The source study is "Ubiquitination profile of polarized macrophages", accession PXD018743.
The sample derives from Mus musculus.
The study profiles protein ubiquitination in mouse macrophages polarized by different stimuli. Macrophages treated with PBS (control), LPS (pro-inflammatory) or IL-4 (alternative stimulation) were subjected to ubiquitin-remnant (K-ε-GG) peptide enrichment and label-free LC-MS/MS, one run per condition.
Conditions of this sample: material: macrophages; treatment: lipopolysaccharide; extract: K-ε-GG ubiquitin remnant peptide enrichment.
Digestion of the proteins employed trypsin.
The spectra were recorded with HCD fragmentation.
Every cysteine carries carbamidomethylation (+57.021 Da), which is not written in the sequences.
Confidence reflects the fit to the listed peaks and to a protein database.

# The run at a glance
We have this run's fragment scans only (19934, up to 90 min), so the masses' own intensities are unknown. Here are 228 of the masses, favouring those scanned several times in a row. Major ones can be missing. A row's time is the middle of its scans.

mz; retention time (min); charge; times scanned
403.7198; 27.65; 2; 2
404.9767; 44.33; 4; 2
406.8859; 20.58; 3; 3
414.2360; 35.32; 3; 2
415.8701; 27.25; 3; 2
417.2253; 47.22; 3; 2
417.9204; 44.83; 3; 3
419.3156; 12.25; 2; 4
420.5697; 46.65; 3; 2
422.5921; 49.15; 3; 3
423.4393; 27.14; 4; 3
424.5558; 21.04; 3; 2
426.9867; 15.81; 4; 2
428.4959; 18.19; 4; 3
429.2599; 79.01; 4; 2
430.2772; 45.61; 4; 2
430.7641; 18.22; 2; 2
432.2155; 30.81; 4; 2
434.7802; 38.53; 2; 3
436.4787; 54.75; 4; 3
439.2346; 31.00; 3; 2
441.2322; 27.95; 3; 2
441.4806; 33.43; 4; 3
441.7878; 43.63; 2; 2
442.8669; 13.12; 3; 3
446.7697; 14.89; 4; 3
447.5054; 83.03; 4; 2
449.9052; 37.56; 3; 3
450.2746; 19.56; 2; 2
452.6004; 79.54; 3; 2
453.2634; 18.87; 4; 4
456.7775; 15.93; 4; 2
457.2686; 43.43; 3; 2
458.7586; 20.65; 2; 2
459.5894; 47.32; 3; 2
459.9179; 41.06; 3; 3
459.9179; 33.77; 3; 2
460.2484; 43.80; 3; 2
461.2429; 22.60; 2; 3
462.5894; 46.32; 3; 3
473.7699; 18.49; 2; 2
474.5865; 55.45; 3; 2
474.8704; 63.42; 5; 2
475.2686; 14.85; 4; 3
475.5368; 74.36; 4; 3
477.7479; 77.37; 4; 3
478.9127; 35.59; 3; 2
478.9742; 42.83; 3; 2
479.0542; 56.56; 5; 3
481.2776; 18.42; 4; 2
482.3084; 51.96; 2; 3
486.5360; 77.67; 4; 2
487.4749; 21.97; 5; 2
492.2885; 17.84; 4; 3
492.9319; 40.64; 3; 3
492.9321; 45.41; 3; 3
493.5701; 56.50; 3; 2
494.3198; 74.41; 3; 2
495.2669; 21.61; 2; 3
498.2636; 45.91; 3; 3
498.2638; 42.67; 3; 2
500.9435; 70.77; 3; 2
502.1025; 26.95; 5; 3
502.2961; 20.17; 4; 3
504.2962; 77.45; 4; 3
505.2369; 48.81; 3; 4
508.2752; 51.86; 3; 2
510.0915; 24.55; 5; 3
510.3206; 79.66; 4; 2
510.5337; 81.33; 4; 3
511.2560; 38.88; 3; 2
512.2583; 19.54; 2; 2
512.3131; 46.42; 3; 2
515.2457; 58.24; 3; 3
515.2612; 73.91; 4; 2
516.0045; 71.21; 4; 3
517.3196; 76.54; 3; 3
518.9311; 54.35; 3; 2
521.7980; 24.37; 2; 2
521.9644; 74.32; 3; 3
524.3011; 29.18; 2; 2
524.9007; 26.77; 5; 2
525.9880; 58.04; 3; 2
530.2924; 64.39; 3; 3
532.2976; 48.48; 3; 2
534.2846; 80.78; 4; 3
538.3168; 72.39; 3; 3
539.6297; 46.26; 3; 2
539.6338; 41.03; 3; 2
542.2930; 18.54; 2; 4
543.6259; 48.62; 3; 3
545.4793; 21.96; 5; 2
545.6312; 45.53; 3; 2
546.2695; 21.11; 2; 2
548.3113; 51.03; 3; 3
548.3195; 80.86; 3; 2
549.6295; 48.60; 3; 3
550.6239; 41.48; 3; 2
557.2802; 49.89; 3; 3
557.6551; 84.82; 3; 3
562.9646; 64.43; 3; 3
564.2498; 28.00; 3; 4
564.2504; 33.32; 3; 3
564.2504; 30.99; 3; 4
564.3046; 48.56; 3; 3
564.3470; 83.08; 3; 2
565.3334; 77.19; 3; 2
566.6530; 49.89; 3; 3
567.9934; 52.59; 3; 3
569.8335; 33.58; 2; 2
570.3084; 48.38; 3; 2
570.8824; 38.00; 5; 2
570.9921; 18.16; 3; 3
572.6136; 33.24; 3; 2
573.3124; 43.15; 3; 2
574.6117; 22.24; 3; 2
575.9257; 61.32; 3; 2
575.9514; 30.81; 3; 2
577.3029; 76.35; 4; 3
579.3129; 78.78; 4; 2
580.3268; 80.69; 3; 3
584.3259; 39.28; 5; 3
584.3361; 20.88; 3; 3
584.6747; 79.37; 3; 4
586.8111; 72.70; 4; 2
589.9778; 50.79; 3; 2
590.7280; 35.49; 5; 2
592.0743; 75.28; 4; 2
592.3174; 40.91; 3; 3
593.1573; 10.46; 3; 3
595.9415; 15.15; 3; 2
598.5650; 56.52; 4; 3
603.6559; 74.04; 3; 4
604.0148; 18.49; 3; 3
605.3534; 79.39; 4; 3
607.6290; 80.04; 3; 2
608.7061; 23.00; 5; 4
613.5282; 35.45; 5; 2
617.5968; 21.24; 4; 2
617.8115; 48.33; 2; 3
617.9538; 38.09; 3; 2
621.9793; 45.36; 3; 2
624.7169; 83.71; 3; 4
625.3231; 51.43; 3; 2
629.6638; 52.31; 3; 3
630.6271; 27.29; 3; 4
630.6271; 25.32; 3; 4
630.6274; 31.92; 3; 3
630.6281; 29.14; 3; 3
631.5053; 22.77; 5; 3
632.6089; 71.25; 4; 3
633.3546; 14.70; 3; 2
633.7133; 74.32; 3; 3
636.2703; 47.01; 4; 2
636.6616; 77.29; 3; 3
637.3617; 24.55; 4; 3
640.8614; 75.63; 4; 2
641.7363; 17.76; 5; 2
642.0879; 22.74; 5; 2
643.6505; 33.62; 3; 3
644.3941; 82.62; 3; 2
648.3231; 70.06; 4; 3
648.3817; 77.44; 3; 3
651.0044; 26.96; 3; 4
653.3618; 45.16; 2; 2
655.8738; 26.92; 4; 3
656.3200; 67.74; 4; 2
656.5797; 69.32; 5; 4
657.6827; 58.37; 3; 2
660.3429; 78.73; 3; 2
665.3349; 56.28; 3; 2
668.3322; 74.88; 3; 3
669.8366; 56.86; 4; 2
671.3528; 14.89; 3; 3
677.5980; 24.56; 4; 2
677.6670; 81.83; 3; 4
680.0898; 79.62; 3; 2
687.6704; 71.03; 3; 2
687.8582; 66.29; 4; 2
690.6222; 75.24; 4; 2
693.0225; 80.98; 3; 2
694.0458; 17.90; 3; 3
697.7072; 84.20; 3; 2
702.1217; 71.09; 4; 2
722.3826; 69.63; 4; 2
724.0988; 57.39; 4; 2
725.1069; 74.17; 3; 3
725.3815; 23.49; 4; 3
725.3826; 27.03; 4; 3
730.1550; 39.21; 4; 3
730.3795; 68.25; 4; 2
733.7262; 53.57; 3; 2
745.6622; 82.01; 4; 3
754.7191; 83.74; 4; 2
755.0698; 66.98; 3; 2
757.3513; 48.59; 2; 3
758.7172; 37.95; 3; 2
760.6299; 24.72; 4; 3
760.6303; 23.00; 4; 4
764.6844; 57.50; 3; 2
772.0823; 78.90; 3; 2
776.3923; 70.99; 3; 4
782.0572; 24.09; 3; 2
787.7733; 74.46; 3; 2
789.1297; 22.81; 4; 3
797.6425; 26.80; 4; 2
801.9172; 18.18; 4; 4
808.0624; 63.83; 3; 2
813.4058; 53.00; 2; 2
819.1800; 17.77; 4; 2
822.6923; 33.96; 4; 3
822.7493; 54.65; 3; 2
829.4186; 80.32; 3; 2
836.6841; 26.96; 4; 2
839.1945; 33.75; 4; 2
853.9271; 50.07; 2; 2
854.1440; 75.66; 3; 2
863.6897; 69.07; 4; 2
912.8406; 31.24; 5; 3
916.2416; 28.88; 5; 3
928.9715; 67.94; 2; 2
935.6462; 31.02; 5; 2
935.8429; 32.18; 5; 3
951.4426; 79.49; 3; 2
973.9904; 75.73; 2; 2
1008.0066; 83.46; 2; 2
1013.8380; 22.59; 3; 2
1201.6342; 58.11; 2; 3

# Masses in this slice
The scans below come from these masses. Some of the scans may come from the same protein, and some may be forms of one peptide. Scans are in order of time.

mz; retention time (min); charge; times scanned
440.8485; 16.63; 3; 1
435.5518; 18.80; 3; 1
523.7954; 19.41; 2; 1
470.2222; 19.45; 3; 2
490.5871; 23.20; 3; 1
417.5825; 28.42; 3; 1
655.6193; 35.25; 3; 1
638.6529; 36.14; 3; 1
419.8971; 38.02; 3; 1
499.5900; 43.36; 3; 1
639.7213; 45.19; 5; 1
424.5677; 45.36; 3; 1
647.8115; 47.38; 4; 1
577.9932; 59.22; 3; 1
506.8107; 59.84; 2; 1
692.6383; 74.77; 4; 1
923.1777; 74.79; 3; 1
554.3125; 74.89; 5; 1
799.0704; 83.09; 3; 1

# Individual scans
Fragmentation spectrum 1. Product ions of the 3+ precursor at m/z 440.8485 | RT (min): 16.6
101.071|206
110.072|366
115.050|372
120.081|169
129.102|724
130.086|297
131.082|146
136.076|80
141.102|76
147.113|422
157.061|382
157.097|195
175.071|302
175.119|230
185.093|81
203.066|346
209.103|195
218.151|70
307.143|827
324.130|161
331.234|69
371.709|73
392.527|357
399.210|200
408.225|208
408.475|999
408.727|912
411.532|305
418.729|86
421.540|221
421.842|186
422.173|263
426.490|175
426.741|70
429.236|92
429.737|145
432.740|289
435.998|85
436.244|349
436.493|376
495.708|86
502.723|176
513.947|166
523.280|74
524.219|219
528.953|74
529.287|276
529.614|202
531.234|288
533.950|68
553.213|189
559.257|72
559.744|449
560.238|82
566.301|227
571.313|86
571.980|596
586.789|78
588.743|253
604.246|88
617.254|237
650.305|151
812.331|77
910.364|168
Candidate sequences:
  SDAHDK[GG]MDCK: 0.99
Annotation:
m/z 110.072: Imm-H
m/z 129.102: y1-H2O+
m/z 130.086: y1-NH3+
m/z 147.113: y1+
m/z 175.071: a2+
m/z 203.066: b2+
m/z 307.143: y2+
m/z 324.130: internal DAH
m/z 422.173: y3+
m/z 524.219: y7++
m/z 553.213: y4+
m/z 559.744: y8++
m/z 617.254: y9++
m/z 910.364: y6+

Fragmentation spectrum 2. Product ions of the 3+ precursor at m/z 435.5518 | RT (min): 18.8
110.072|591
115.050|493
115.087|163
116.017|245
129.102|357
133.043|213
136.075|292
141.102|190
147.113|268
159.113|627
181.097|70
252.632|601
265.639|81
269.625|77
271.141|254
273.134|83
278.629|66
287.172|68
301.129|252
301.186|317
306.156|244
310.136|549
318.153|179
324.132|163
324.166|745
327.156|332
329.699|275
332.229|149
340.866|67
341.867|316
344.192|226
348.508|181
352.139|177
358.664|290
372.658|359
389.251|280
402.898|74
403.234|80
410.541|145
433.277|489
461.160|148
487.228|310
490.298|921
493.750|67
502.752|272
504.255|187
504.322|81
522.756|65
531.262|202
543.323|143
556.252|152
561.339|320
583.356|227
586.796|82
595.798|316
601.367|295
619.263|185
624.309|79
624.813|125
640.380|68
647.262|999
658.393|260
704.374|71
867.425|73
Candidate sequences:
  SVHYCPATK[GG]K: 0.99
Annotation:
m/z 110.072: Imm-H
m/z 129.102: y1-H2O+
m/z 133.043: Imm-C(cam)
m/z 136.075: Imm-Y
m/z 147.113: y1+
m/z 159.113: a2+
m/z 273.134: internal HY-CO
m/z 301.129: internal HY
m/z 306.156: b3-H2O+
m/z 324.132: b5++
m/z 324.166: b3+
m/z 329.699: y5++
m/z 344.192: internal TK[GG]
m/z 372.658: b6++
m/z 389.251: y2+
m/z 461.160: internal HYC
m/z 487.228: b4+
m/z 490.298: y3+
m/z 543.323: y4-H2O+
m/z 561.339: y4+
m/z 619.263: a5+
m/z 640.380: y5-H2O+
m/z 647.262: b5+
m/z 658.393: y5+

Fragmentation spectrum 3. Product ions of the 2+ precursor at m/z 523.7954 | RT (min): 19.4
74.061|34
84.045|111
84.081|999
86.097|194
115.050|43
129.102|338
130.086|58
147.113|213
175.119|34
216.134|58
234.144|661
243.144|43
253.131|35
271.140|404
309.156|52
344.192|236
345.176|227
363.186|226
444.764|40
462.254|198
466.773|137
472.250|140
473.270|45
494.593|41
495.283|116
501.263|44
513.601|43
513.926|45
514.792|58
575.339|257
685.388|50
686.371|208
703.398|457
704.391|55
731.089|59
Candidate sequences:
  TK[GG]QLVESK: 0.99
Annotation:
m/z 74.061: a1+
m/z 84.045: Imm-E-H2O
m/z 84.081: Imm-K-NH3
m/z 86.097: Imm-L/I
m/z 129.102: y1-H2O+
m/z 130.086: y1-NH3+
m/z 147.113: y1+
m/z 216.134: y2-H2O+
m/z 234.144: y2+
m/z 344.192: b2+
m/z 345.176: y3-H2O+
m/z 363.186: y3+
m/z 462.254: y4+
m/z 472.250: b3+
m/z 473.270: y7++
m/z 514.792: precursor-H2O++
m/z 575.339: y5+
m/z 685.388: y6-H2O+
m/z 686.371: y6-NH3+
m/z 703.398: y6+

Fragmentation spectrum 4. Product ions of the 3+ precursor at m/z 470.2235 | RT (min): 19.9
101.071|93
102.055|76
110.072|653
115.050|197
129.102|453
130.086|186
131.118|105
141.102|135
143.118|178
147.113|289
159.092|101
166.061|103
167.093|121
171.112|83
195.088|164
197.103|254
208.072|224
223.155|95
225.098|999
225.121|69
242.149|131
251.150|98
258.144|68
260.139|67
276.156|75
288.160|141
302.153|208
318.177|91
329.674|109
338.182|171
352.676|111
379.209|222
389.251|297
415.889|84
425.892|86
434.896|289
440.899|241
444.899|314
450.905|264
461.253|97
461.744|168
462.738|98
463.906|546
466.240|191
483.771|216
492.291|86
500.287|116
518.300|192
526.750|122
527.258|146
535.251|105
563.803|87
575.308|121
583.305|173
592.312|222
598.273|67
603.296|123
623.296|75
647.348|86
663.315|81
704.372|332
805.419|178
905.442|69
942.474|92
Candidate sequences:
  VADAM[Oxidation]K[GG]QMQEK: 0.90
Annotation:
m/z 101.071: Imm-Q
m/z 102.055: Imm-E
m/z 129.102: y1-H2O+
m/z 130.086: y1-NH3+
m/z 143.118: a2+
m/z 147.113: y1+
m/z 171.112: b2+
m/z 258.144: a3+
m/z 276.156: y2+
m/z 526.750: y7++
m/z 535.251: y4+
m/z 663.315: y5+
m/z 905.442: y6+

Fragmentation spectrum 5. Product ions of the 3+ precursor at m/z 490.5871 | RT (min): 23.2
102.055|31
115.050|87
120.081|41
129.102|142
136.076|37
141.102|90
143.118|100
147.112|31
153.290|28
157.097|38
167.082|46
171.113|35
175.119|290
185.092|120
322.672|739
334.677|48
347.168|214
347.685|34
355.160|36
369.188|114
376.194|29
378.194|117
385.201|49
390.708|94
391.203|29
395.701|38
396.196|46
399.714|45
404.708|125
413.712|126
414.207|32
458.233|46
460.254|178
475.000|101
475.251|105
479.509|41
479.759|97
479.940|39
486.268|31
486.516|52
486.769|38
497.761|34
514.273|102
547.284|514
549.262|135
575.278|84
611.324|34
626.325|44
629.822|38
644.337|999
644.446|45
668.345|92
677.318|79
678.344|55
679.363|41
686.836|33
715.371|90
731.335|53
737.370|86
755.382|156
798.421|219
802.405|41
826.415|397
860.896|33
Candidate sequences:
  K[GG]RDPGSAPSLGDR: 0.99
Annotation:
m/z 143.118: internal LG-CO
m/z 157.097: internal PS-CO
m/z 167.082: internal PS-H2O
m/z 171.113: internal LG
m/z 175.119: y1+
m/z 185.092: internal PS
m/z 322.672: y6++
m/z 334.677: b5++
m/z 347.168: y3+
m/z 369.188: b6-H2O++
m/z 378.194: b6++
m/z 404.708: b7-H2O++
m/z 413.712: b7++
m/z 460.254: y4+
m/z 514.273: b3+
m/z 547.284: y5+
m/z 611.324: b4+
m/z 626.325: y6-H2O+
m/z 644.337: y6+
m/z 668.345: b5+
m/z 715.371: y7+
m/z 737.370: b6-H2O+
m/z 755.382: b6+
m/z 798.421: a7+
m/z 802.405: y8+
m/z 826.415: b7+

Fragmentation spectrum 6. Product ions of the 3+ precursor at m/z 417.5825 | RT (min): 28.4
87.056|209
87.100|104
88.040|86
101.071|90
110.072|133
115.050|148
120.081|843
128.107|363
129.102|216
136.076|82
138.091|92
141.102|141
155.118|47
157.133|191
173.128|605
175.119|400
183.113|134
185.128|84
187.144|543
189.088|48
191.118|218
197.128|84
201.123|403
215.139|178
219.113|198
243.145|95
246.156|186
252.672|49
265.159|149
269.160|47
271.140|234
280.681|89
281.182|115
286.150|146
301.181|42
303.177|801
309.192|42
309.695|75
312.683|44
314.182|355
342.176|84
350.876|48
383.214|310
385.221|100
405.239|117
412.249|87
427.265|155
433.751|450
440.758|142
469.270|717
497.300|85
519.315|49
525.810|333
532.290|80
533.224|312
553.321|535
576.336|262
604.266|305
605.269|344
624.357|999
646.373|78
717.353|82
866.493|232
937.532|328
Candidate sequences:
  VTIAK[GG]AGIHAR: 0.99
Annotation:
m/z 110.072: Imm-H
m/z 157.133: internal IA-CO
m/z 173.128: a2+
m/z 175.119: y1+
m/z 183.113: b2-H2O+
m/z 185.128: internal IA
m/z 187.144: internal TI-CO
m/z 197.128: internal TI-H2O
m/z 201.123: b2+
m/z 215.139: internal TI
m/z 246.156: y2+
m/z 312.683: y6++
m/z 314.182: internal AK[GG]
m/z 350.876: y9+++
m/z 383.214: y3+
m/z 385.221: internal AK[GG]A
m/z 427.265: internal IAK[GG]
m/z 433.751: y7++
m/z 469.270: y8++
m/z 525.810: y9++
m/z 553.321: y5+
m/z 576.336: y10++
m/z 624.357: y6+
m/z 866.493: y7+
m/z 937.532: y8+

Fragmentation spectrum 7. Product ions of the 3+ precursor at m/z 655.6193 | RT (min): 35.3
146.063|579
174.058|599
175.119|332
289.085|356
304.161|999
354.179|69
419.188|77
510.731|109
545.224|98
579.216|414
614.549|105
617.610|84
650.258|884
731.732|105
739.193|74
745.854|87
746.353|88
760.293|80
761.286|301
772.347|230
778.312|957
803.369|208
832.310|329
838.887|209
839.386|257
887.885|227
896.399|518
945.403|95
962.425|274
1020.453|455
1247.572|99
Candidate sequences:
  [Acetyl]-MDADKDNIK[GG]QACDER: 0.99
Annotation:
m/z 146.063: a1+
m/z 174.058: b1+
m/z 175.119: y1+
m/z 289.085: b2+
m/z 304.161: y2+
m/z 419.188: y3+
m/z 510.731: y7++
m/z 579.216: y4+
m/z 650.258: y5+
m/z 745.854: y11++
m/z 746.353: y11++ M+1
m/z 761.286: y6-NH3+
m/z 778.312: y6+
m/z 803.369: y12++
m/z 832.310: b7+
m/z 838.887: y13++
m/z 839.386: y13++ M+1
m/z 887.885: y14-NH3++
m/z 896.399: y14++
m/z 945.403: b8+
m/z 1020.453: y7+
m/z 1247.572: y9+

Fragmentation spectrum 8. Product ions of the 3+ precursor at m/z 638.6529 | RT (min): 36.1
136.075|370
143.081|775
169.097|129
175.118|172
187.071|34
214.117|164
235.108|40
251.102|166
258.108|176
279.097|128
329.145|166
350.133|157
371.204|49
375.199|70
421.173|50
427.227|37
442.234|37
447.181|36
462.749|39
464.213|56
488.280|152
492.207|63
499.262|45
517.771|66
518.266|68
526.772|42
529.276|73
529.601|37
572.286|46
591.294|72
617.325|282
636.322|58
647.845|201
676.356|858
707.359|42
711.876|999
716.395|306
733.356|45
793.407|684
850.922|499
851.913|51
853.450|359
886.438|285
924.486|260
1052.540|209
Candidate sequences:
  AAADYAGK[GG]QAHVELAER: 0.99
Annotation:
m/z 136.075: Imm-Y
m/z 143.081: b2+
m/z 175.118: y1+
m/z 187.071: internal AD
m/z 214.117: b3+
m/z 235.108: internal YA
m/z 251.102: internal DY-CO
m/z 258.108: internal AAD
m/z 279.097: internal DY
m/z 329.145: b4+
m/z 350.133: internal ADY
m/z 371.204: internal K[GG]Q
m/z 375.199: y3+
m/z 421.173: internal AADY
m/z 427.227: y7++
m/z 462.749: y8++
m/z 464.213: a5+
m/z 488.280: y4+
m/z 492.207: b5+
m/z 499.262: internal AGK[GG]Q
m/z 517.771: y9-H2O++
m/z 518.266: y9-NH3++
m/z 526.772: y9++
m/z 591.294: y15+++
m/z 617.325: y5+
m/z 647.845: y10++
m/z 676.356: y11++
m/z 711.876: y12++
m/z 716.395: y6+
m/z 793.407: y13++
m/z 850.922: y14++
m/z 853.450: y7+
m/z 886.438: y15++
m/z 924.486: y8+
m/z 1052.540: y9+

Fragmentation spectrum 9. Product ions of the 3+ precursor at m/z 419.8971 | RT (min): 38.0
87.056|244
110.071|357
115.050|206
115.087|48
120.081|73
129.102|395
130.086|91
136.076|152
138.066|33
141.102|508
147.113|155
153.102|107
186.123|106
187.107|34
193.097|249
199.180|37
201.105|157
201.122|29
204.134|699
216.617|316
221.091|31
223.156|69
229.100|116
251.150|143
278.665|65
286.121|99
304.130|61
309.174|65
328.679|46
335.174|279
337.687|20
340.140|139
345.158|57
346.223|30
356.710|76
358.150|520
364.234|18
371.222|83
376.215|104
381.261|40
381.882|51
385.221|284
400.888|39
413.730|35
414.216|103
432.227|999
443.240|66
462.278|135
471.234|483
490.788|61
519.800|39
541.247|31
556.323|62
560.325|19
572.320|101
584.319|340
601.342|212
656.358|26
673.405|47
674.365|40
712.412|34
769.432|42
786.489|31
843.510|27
Candidate sequences:
  GYHLLK[GG]PMGK: 0.99
Annotation:
m/z 110.071: Imm-H
m/z 129.102: y1-H2O+
m/z 130.086: y1-NH3+
m/z 136.076: Imm-Y
m/z 147.113: y1+
m/z 186.123: y2-H2O+
m/z 187.107: y2-NH3+
m/z 193.097: a2+
m/z 201.105: internal PM-CO
m/z 204.134: y2+
m/z 216.617: y4++
m/z 221.091: b2+
m/z 223.156: internal HL-CO
m/z 229.100: internal PM
m/z 251.150: internal HL
m/z 286.121: internal PMG
m/z 335.174: y3+
m/z 337.687: y5++
m/z 340.140: b3-H2O+
m/z 358.150: b3+
m/z 364.234: internal HLL
m/z 400.888: y9+++
m/z 413.730: b6++
m/z 414.216: y4-H2O+
m/z 432.227: y4+
m/z 443.240: a4+
m/z 471.234: b4+
m/z 556.323: a5+
m/z 584.319: b5+
m/z 674.365: y5+

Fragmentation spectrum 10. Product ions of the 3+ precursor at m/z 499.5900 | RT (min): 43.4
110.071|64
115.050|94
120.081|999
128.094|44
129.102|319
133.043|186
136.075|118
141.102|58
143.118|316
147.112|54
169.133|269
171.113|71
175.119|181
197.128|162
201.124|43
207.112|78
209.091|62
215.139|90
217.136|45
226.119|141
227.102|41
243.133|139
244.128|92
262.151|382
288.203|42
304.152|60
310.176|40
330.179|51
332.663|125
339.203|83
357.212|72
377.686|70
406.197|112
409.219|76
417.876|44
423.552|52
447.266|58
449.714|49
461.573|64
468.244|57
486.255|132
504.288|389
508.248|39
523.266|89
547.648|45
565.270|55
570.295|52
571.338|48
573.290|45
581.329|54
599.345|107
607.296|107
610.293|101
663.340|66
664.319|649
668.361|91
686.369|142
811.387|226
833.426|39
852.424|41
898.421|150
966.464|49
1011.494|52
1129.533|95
Candidate sequences:
  DKLELSFCK[GG]SR: 0.99
Annotation:
m/z 120.081: Imm-F
m/z 133.043: Imm-C(cam)
m/z 175.119: y1+
m/z 201.124: internal LS
m/z 215.139: internal LE-CO
m/z 226.119: b2-H2O+
m/z 227.102: b2-NH3+
m/z 243.133: internal LE
m/z 244.128: b2+
m/z 262.151: y2+
m/z 330.179: internal K[GG]S
m/z 332.663: y4++
m/z 339.203: b3-H2O+
m/z 357.212: b3+
m/z 406.197: y5++
m/z 449.714: y6++
m/z 468.244: b4-H2O+
m/z 486.255: b4+
m/z 504.288: y3+
m/z 581.329: b5-H2O+
m/z 599.345: b5+
m/z 664.319: y4+
m/z 668.361: b6-H2O+
m/z 686.369: b6+
m/z 811.387: y5+
m/z 898.421: y6+
m/z 1011.494: y7+

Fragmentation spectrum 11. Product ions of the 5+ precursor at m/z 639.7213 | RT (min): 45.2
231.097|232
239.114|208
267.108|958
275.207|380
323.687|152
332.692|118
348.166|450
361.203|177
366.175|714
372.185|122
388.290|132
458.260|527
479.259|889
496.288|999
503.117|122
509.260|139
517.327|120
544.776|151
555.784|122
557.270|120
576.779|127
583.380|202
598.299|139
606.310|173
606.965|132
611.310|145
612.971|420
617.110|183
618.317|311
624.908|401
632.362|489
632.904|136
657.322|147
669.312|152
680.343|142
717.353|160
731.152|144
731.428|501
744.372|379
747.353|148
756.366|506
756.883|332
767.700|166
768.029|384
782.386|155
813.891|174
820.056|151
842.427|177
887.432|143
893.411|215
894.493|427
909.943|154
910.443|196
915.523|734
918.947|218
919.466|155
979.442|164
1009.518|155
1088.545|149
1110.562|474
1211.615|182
Candidate sequences:
  HEVLK[GG]ENGVTHPIDYHTTDYVDEIKK: 0.99
Annotation:
m/z 239.114: a2+
m/z 267.108: b2+
m/z 275.207: y2+
m/z 348.166: b3-H2O+
m/z 361.203: b5++
m/z 366.175: b3+
m/z 372.185: internal K[GG]E
m/z 388.290: y3+
m/z 479.259: b4+
m/z 517.327: y4+
m/z 555.784: y9++
m/z 606.310: y10++
m/z 611.310: b10++
m/z 612.971: y15+++
m/z 632.362: y5+
m/z 731.428: y6+
m/z 744.372: y19+++
m/z 756.366: y12++
m/z 767.700: b19+++
m/z 768.029: b19+++ M+1
m/z 782.386: y20+++
m/z 813.891: y13++
m/z 842.427: b14++
m/z 893.411: b22+++
m/z 894.493: y7+
m/z 909.943: y15-H2O++
m/z 910.443: y15-NH3++
m/z 918.947: y15++
m/z 1009.518: y8+
m/z 1110.562: y9+
m/z 1211.615: y10+

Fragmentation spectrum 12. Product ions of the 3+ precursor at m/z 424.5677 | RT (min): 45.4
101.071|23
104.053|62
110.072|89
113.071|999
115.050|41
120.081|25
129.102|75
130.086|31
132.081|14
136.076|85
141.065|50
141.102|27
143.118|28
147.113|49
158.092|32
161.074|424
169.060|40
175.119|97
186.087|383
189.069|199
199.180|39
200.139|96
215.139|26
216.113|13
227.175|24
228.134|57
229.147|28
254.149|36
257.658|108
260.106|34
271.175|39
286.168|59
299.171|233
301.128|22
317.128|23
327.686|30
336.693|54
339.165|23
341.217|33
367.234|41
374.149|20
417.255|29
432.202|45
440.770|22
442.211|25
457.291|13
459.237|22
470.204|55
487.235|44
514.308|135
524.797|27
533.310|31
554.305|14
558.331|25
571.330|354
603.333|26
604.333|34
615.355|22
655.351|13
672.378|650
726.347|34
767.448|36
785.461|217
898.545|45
Candidate sequences:
  GMANLLTGPK[GG]R: 0.99
Annotation:
m/z 104.053: Imm-M
m/z 158.092: y1-NH3+
m/z 161.074: a2+
m/z 175.119: y1+
m/z 186.087: internal AN
m/z 189.069: b2+
m/z 199.180: internal LL-CO
m/z 200.139: internal NL-CO
m/z 215.139: internal LT
m/z 227.175: internal LL
m/z 228.134: internal NL
m/z 257.658: y3++
m/z 260.106: b3+
m/z 286.168: y4++
m/z 299.171: internal ANL
m/z 317.128: internal MAN
m/z 327.686: y5-H2O++
m/z 336.693: y5++
m/z 341.217: internal NLL
m/z 374.149: b4+
m/z 417.255: y2+
m/z 440.770: y7-H2O++
m/z 459.237: a5+
m/z 470.204: b5-NH3+
m/z 487.235: b5+
m/z 514.308: y3+
m/z 533.310: y9-H2O++
m/z 554.305: y4-NH3+
m/z 571.330: y4+
m/z 655.351: y5-NH3+
m/z 672.378: y5+
m/z 767.448: y6-H2O+
m/z 785.461: y6+
m/z 898.545: y7+

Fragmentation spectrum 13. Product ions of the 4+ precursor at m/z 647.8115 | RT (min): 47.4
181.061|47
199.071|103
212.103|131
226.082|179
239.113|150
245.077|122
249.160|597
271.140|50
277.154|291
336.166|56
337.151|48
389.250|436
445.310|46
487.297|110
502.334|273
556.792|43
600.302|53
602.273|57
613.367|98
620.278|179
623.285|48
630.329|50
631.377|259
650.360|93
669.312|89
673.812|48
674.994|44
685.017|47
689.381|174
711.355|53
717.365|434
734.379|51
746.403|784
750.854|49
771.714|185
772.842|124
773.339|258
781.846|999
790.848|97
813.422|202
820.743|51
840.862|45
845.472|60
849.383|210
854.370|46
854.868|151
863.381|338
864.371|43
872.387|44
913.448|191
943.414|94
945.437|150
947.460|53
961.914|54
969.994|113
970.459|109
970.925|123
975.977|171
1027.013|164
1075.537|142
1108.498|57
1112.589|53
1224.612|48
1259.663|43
Candidate sequences:
  ENGVTHPIDYHTTDYVDEIK[GG]K: 0.90
Annotation:
m/z 226.082: b2-H2O+
m/z 239.113: internal TH
m/z 245.077: internal DE
m/z 271.140: internal NGV
m/z 336.166: internal THP
m/z 389.250: y2+
m/z 502.334: y3+
m/z 600.302: internal DEIK[GG]
m/z 613.367: y4-H2O+
m/z 620.278: b6-H2O+
m/z 623.285: b11-H2O++
m/z 631.377: y4+
m/z 673.812: b12-H2O++
m/z 746.403: y5+
m/z 781.846: b14-H2O++
m/z 790.848: b14++
m/z 845.472: y6+
m/z 863.381: b15-H2O++
m/z 872.387: b15++
m/z 945.437: b9-H2O+
m/z 970.925: b17-NH3++
m/z 975.977: y15++
m/z 1108.498: b10-H2O+
m/z 1224.612: y9+

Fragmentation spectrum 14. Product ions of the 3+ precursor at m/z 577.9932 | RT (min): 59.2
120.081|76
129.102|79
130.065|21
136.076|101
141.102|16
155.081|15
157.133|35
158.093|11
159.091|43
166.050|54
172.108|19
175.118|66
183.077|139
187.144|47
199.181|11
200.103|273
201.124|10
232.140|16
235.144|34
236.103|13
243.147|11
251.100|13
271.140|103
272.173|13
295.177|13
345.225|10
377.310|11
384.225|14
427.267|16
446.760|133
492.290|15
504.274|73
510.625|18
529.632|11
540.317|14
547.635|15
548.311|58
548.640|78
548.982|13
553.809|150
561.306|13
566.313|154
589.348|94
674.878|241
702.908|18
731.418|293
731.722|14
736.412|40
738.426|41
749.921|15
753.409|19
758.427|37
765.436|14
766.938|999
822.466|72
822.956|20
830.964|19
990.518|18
Candidate sequences:
  AQALK[GG]VDRFPFLGR: 0.99
Annotation:
m/z 120.081: Imm-F
m/z 158.093: y1-NH3+
m/z 172.108: a2+
m/z 175.118: y1+
m/z 183.077: b2-NH3+
m/z 200.103: b2+
m/z 232.140: y2+
m/z 243.147: a3+
m/z 271.140: b3+
m/z 295.177: y5++
m/z 345.225: y3+
m/z 384.225: b4+
m/z 427.267: internal ALK[GG]
m/z 446.760: y7++
m/z 492.290: y4+
m/z 504.274: y8++
m/z 553.809: y9++
m/z 589.348: y5+
m/z 674.878: y10++
m/z 731.418: y11++
m/z 736.412: y6+
m/z 758.427: y12-NH3++
m/z 766.938: y12++
m/z 830.964: y13++
m/z 990.518: y8-NH3+

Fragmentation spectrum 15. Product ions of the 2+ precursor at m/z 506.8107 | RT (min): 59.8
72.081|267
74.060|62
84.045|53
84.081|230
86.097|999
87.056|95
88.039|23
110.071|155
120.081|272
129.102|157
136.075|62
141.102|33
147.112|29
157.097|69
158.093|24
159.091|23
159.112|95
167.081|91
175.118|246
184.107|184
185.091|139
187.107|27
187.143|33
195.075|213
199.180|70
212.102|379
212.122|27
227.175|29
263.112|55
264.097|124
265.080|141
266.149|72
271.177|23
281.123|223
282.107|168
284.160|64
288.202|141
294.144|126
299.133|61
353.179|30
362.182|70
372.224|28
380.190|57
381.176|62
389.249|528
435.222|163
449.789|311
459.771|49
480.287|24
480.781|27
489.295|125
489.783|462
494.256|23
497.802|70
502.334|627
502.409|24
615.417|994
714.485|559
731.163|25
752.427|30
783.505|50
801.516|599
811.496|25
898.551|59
Candidate sequences:
  NPSVLLTLR: 0.99
Annotation:
m/z 72.081: Imm-V
m/z 74.060: Imm-T
m/z 86.097: Imm-L/I
m/z 87.056: a1+
m/z 157.097: internal PS-CO
m/z 158.093: y1-NH3+
m/z 159.112: internal SV-CO
m/z 167.081: internal PS-H2O
m/z 175.118: y1+
m/z 184.107: a2+
m/z 185.091: internal PS
m/z 187.107: internal SV
m/z 195.075: b2-NH3+
m/z 199.180: internal LL-CO
m/z 212.102: b2+
m/z 227.175: internal LL
m/z 266.149: internal PSV-H2O
m/z 271.177: y2-NH3+
m/z 281.123: b3-H2O+
m/z 282.107: b3-NH3+
m/z 284.160: internal PSV
m/z 288.202: y2+
m/z 299.133: b3+
m/z 372.224: y3-NH3+
m/z 380.190: b4-H2O+
m/z 381.176: b4-NH3+
m/z 389.249: y3+
m/z 449.789: y8++
m/z 494.256: b5-NH3+
m/z 497.802: precursor-H2O++
m/z 502.334: y4+
m/z 615.417: y5+
m/z 714.485: y6+
m/z 783.505: y7-H2O+
m/z 801.516: y7+

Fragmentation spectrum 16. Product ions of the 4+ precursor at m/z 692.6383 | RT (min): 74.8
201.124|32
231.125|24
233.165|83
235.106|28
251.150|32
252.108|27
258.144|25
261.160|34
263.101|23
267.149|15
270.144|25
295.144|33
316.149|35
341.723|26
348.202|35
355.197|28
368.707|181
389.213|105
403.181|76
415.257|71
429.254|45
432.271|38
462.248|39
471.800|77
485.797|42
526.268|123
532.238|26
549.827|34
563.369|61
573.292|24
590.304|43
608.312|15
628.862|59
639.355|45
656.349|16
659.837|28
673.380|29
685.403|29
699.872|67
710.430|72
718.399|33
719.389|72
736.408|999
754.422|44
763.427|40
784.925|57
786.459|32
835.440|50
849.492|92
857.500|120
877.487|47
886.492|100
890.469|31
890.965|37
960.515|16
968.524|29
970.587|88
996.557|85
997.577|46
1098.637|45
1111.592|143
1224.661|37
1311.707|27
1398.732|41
Candidate sequences:
  ALKHLFFIQTGISSIDFIPLHNQK: 0.99
Annotation:
m/z 201.124: internal IS
m/z 233.165: internal LF-CO
m/z 235.106: internal DF-CO
m/z 251.150: internal HL
m/z 252.108: internal HN
m/z 258.144: y2-NH3+
m/z 261.160: internal LF
m/z 263.101: internal DF
m/z 267.149: internal FF-CO
m/z 295.144: internal FF
m/z 316.149: internal SID
m/z 348.202: internal PLH
m/z 368.707: y6++
m/z 389.213: y3+
m/z 403.181: internal SSID
m/z 429.254: b7++
m/z 432.271: b4-H2O+
m/z 462.248: internal PLHN
m/z 485.797: b8++
m/z 526.268: y4+
m/z 549.827: b9++
m/z 563.369: b5+
m/z 590.304: internal PLHNQ
m/z 628.862: b11++
m/z 639.355: y5+
m/z 656.349: y11++
m/z 685.403: b12++
m/z 699.872: y12++
m/z 710.430: b6+
m/z 719.389: y6-NH3+
m/z 736.408: y6+
m/z 763.427: b14-H2O++
m/z 784.925: y14++
m/z 835.440: y15++
m/z 849.492: y7+
m/z 857.500: b7+
m/z 877.487: b16-H2O++
m/z 886.492: b16++
m/z 890.469: y16-H2O++
m/z 890.965: y16-NH3++
m/z 970.587: b8+
m/z 996.557: y8+
m/z 1098.637: b9+
m/z 1111.592: y9+
m/z 1224.661: y10+
m/z 1311.707: y11+
m/z 1398.732: y12+

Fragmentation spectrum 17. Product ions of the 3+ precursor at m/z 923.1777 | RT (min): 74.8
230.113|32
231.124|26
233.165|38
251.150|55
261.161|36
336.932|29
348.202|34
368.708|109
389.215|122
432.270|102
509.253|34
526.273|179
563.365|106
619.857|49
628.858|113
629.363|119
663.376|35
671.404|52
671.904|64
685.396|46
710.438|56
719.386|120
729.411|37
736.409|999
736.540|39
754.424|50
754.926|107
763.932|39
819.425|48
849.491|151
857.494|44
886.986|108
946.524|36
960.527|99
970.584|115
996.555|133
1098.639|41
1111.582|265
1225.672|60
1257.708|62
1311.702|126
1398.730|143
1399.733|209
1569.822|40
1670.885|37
Same neutral mass as scan 16, at another charge and at about the same time. The peaks in common include that scan's y4+, y6+, y6++, y7+, y8+, y9+, y11+ and y12+.
Candidate sequences:
  ALKHLFFIQTGISSIDFIPLHNQK: 0.99
Annotation:
m/z 230.113: internal QT
m/z 233.165: internal LF-CO
m/z 251.150: internal HL
m/z 261.161: internal LF
m/z 348.202: internal PLH
m/z 368.708: y6++
m/z 389.215: y3+
m/z 432.270: b4-H2O+
m/z 509.253: y4-NH3+
m/z 526.273: y4+
m/z 563.365: b5+
m/z 619.857: b11-H2O++
m/z 628.858: b11++
m/z 629.363: b11++ M+1
m/z 685.396: b12++
m/z 710.438: b6+
m/z 719.386: y6-NH3+
m/z 736.409: y6+
m/z 763.932: b14-NH3++
m/z 849.491: y7+
m/z 857.494: b7+
m/z 970.584: b8+
m/z 996.555: y8+
m/z 1098.639: b9+
m/z 1111.582: y9+
m/z 1311.702: y11+
m/z 1398.730: y12+
m/z 1399.733: y12+ M+1

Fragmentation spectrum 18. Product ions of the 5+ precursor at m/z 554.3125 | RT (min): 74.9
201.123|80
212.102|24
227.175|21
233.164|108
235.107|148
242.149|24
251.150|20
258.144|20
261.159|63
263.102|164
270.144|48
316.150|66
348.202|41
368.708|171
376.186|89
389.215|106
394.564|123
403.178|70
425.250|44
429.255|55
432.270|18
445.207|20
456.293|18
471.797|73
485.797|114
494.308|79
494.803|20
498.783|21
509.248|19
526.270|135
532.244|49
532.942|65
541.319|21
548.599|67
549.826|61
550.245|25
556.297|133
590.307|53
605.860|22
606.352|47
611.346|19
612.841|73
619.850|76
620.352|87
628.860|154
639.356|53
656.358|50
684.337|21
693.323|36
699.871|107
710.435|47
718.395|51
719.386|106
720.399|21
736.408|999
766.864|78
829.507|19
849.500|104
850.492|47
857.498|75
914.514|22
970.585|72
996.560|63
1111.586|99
The same neutral mass as scan 16, at another charge and at about the same time. Recurring here: scan 16's y5+, y6+, y6++, y7+, y8+, y9+, y11++ and y12++.
Candidate sequences:
  ALKHLFFIQTGISSIDFIPLHNQK: 0.99
Annotation:
m/z 201.123: internal IS
m/z 233.164: internal LF-CO
m/z 235.107: internal DF-CO
m/z 242.149: internal IQ
m/z 251.150: internal HL
m/z 258.144: y2-NH3+
m/z 261.159: internal LF
m/z 263.102: internal DF
m/z 316.150: internal SID
m/z 348.202: internal PLH
m/z 368.708: y6++
m/z 376.186: internal IDF
m/z 389.215: y3+
m/z 403.178: internal SSID
m/z 425.250: y7++
m/z 429.255: b7++
m/z 432.270: b4-H2O+
m/z 485.797: b8++
m/z 498.783: y8++
m/z 509.248: y4-NH3+
m/z 526.270: y4+
m/z 549.826: b9++
m/z 556.297: y9++
m/z 590.307: internal PLHNQ
m/z 612.841: y10++
m/z 619.850: b11-H2O++
m/z 620.352: b11-NH3++
m/z 628.860: b11++
m/z 639.356: y5+
m/z 656.358: y11++
m/z 699.871: y12++
m/z 710.435: b6+
m/z 719.386: y6-NH3+
m/z 720.399: b13-NH3++
m/z 736.408: y6+
m/z 829.507: a7+
m/z 849.500: y7+
m/z 857.498: b7+
m/z 970.585: b8+
m/z 996.560: y8+
m/z 1111.586: y9+

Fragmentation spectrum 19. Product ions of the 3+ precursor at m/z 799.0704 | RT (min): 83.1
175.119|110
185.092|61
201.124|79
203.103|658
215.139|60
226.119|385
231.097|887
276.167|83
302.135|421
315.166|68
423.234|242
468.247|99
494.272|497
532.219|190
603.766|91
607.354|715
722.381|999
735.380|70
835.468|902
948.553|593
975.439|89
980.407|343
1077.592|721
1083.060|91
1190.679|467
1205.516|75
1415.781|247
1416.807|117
Candidate sequences:
  TEAFK[GG]ECPQLELLDLAFTR: 0.99
Annotation:
m/z 175.119: y1+
m/z 203.103: a2+
m/z 226.119: internal PQ
m/z 231.097: b2+
m/z 276.167: y2+
m/z 302.135: b3+
m/z 423.234: y3+
m/z 468.247: internal PQLE
m/z 494.272: y4+
m/z 532.219: internal K[GG]EC
m/z 607.354: y5+
m/z 722.381: y6+
m/z 835.468: y7+
m/z 948.553: y8+
m/z 980.407: b7+
m/z 1077.592: y9+
m/z 1083.060: y17++
m/z 1190.679: y10+
m/z 1205.516: b9+
m/z 1415.781: y12+

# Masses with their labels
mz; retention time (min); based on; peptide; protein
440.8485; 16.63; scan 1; SDAHDK[GG]MDCK; Pold1
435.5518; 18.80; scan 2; SVHYCPATK[GG]K; Mcm3
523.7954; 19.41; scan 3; TK[GG]QLVESK; Pold1
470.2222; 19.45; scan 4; VADAM[Oxidation]K[GG]QMQEK; Vat1
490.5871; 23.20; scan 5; K[GG]RDPGSAPSLGDR; Pold1
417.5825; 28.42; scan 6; VTIAK[GG]AGIHAR; Mcm3
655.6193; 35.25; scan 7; [Acetyl]-MDADKDNIK[GG]QACDER; Nmi
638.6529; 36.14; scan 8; AAADYAGK[GG]QAHVELAER; Pold1
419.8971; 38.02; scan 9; GYHLLK[GG]PMGK; Vat1
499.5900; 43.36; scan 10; DKLELSFCK[GG]SR; Nmi
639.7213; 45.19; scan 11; HEVLK[GG]ENGVTHPIDYHTTDYVDEIKK; Vat1
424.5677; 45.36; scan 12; GMANLLTGPK[GG]R; Vat1
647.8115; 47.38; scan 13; ENGVTHPIDYHTTDYVDEIK[GG]K; Vat1
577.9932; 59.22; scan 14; AQALK[GG]VDRFPFLGR; Pold1
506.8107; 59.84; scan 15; NPSVLLTLR; Pepd
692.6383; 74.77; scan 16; ALKHLFFIQTGISSIDFIPLHNQK; Cd180
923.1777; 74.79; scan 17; ALKHLFFIQTGISSIDFIPLHNQK; Cd180
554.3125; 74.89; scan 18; ALKHLFFIQTGISSIDFIPLHNQK; Cd180
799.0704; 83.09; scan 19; TEAFK[GG]ECPQLELLDLAFTR; Cd180

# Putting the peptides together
- Scans 1, 3, 5, 8 and 14: 5 peptides of DNA polymerase delta catalytic subunit (Pold1, P52431). These scans cover residues 408-421, 729-736, 816-825, 888-904 and 907-919 of its 1105 residues.
- Scans 2 and 6: 2 peptides of DNA replication licensing factor MCM3 (Mcm3, P25206). These scans cover residues 144-153 and 431-441 of its 812 residues.
- Scans 4, 9, 11, 12 and 13: 5 peptides of Synaptic vesicle membrane protein VAT-1 homolog (Vat1, Q62465). These scans cover residues 239-264, 285-294, 299-309 and 380-390 of its 406 residues.
- Scans 7 and 10: 2 peptides of N-myc-interactor (Nmi, O35309). These scans cover residues 1-15 and 176-186 of its 314 residues.
- Scans 16, 17, 18 and 19: 2 peptides of CD180 antigen (Cd180, Q62192). These scans cover residues 126-149 and 413-431 of its 661 residues.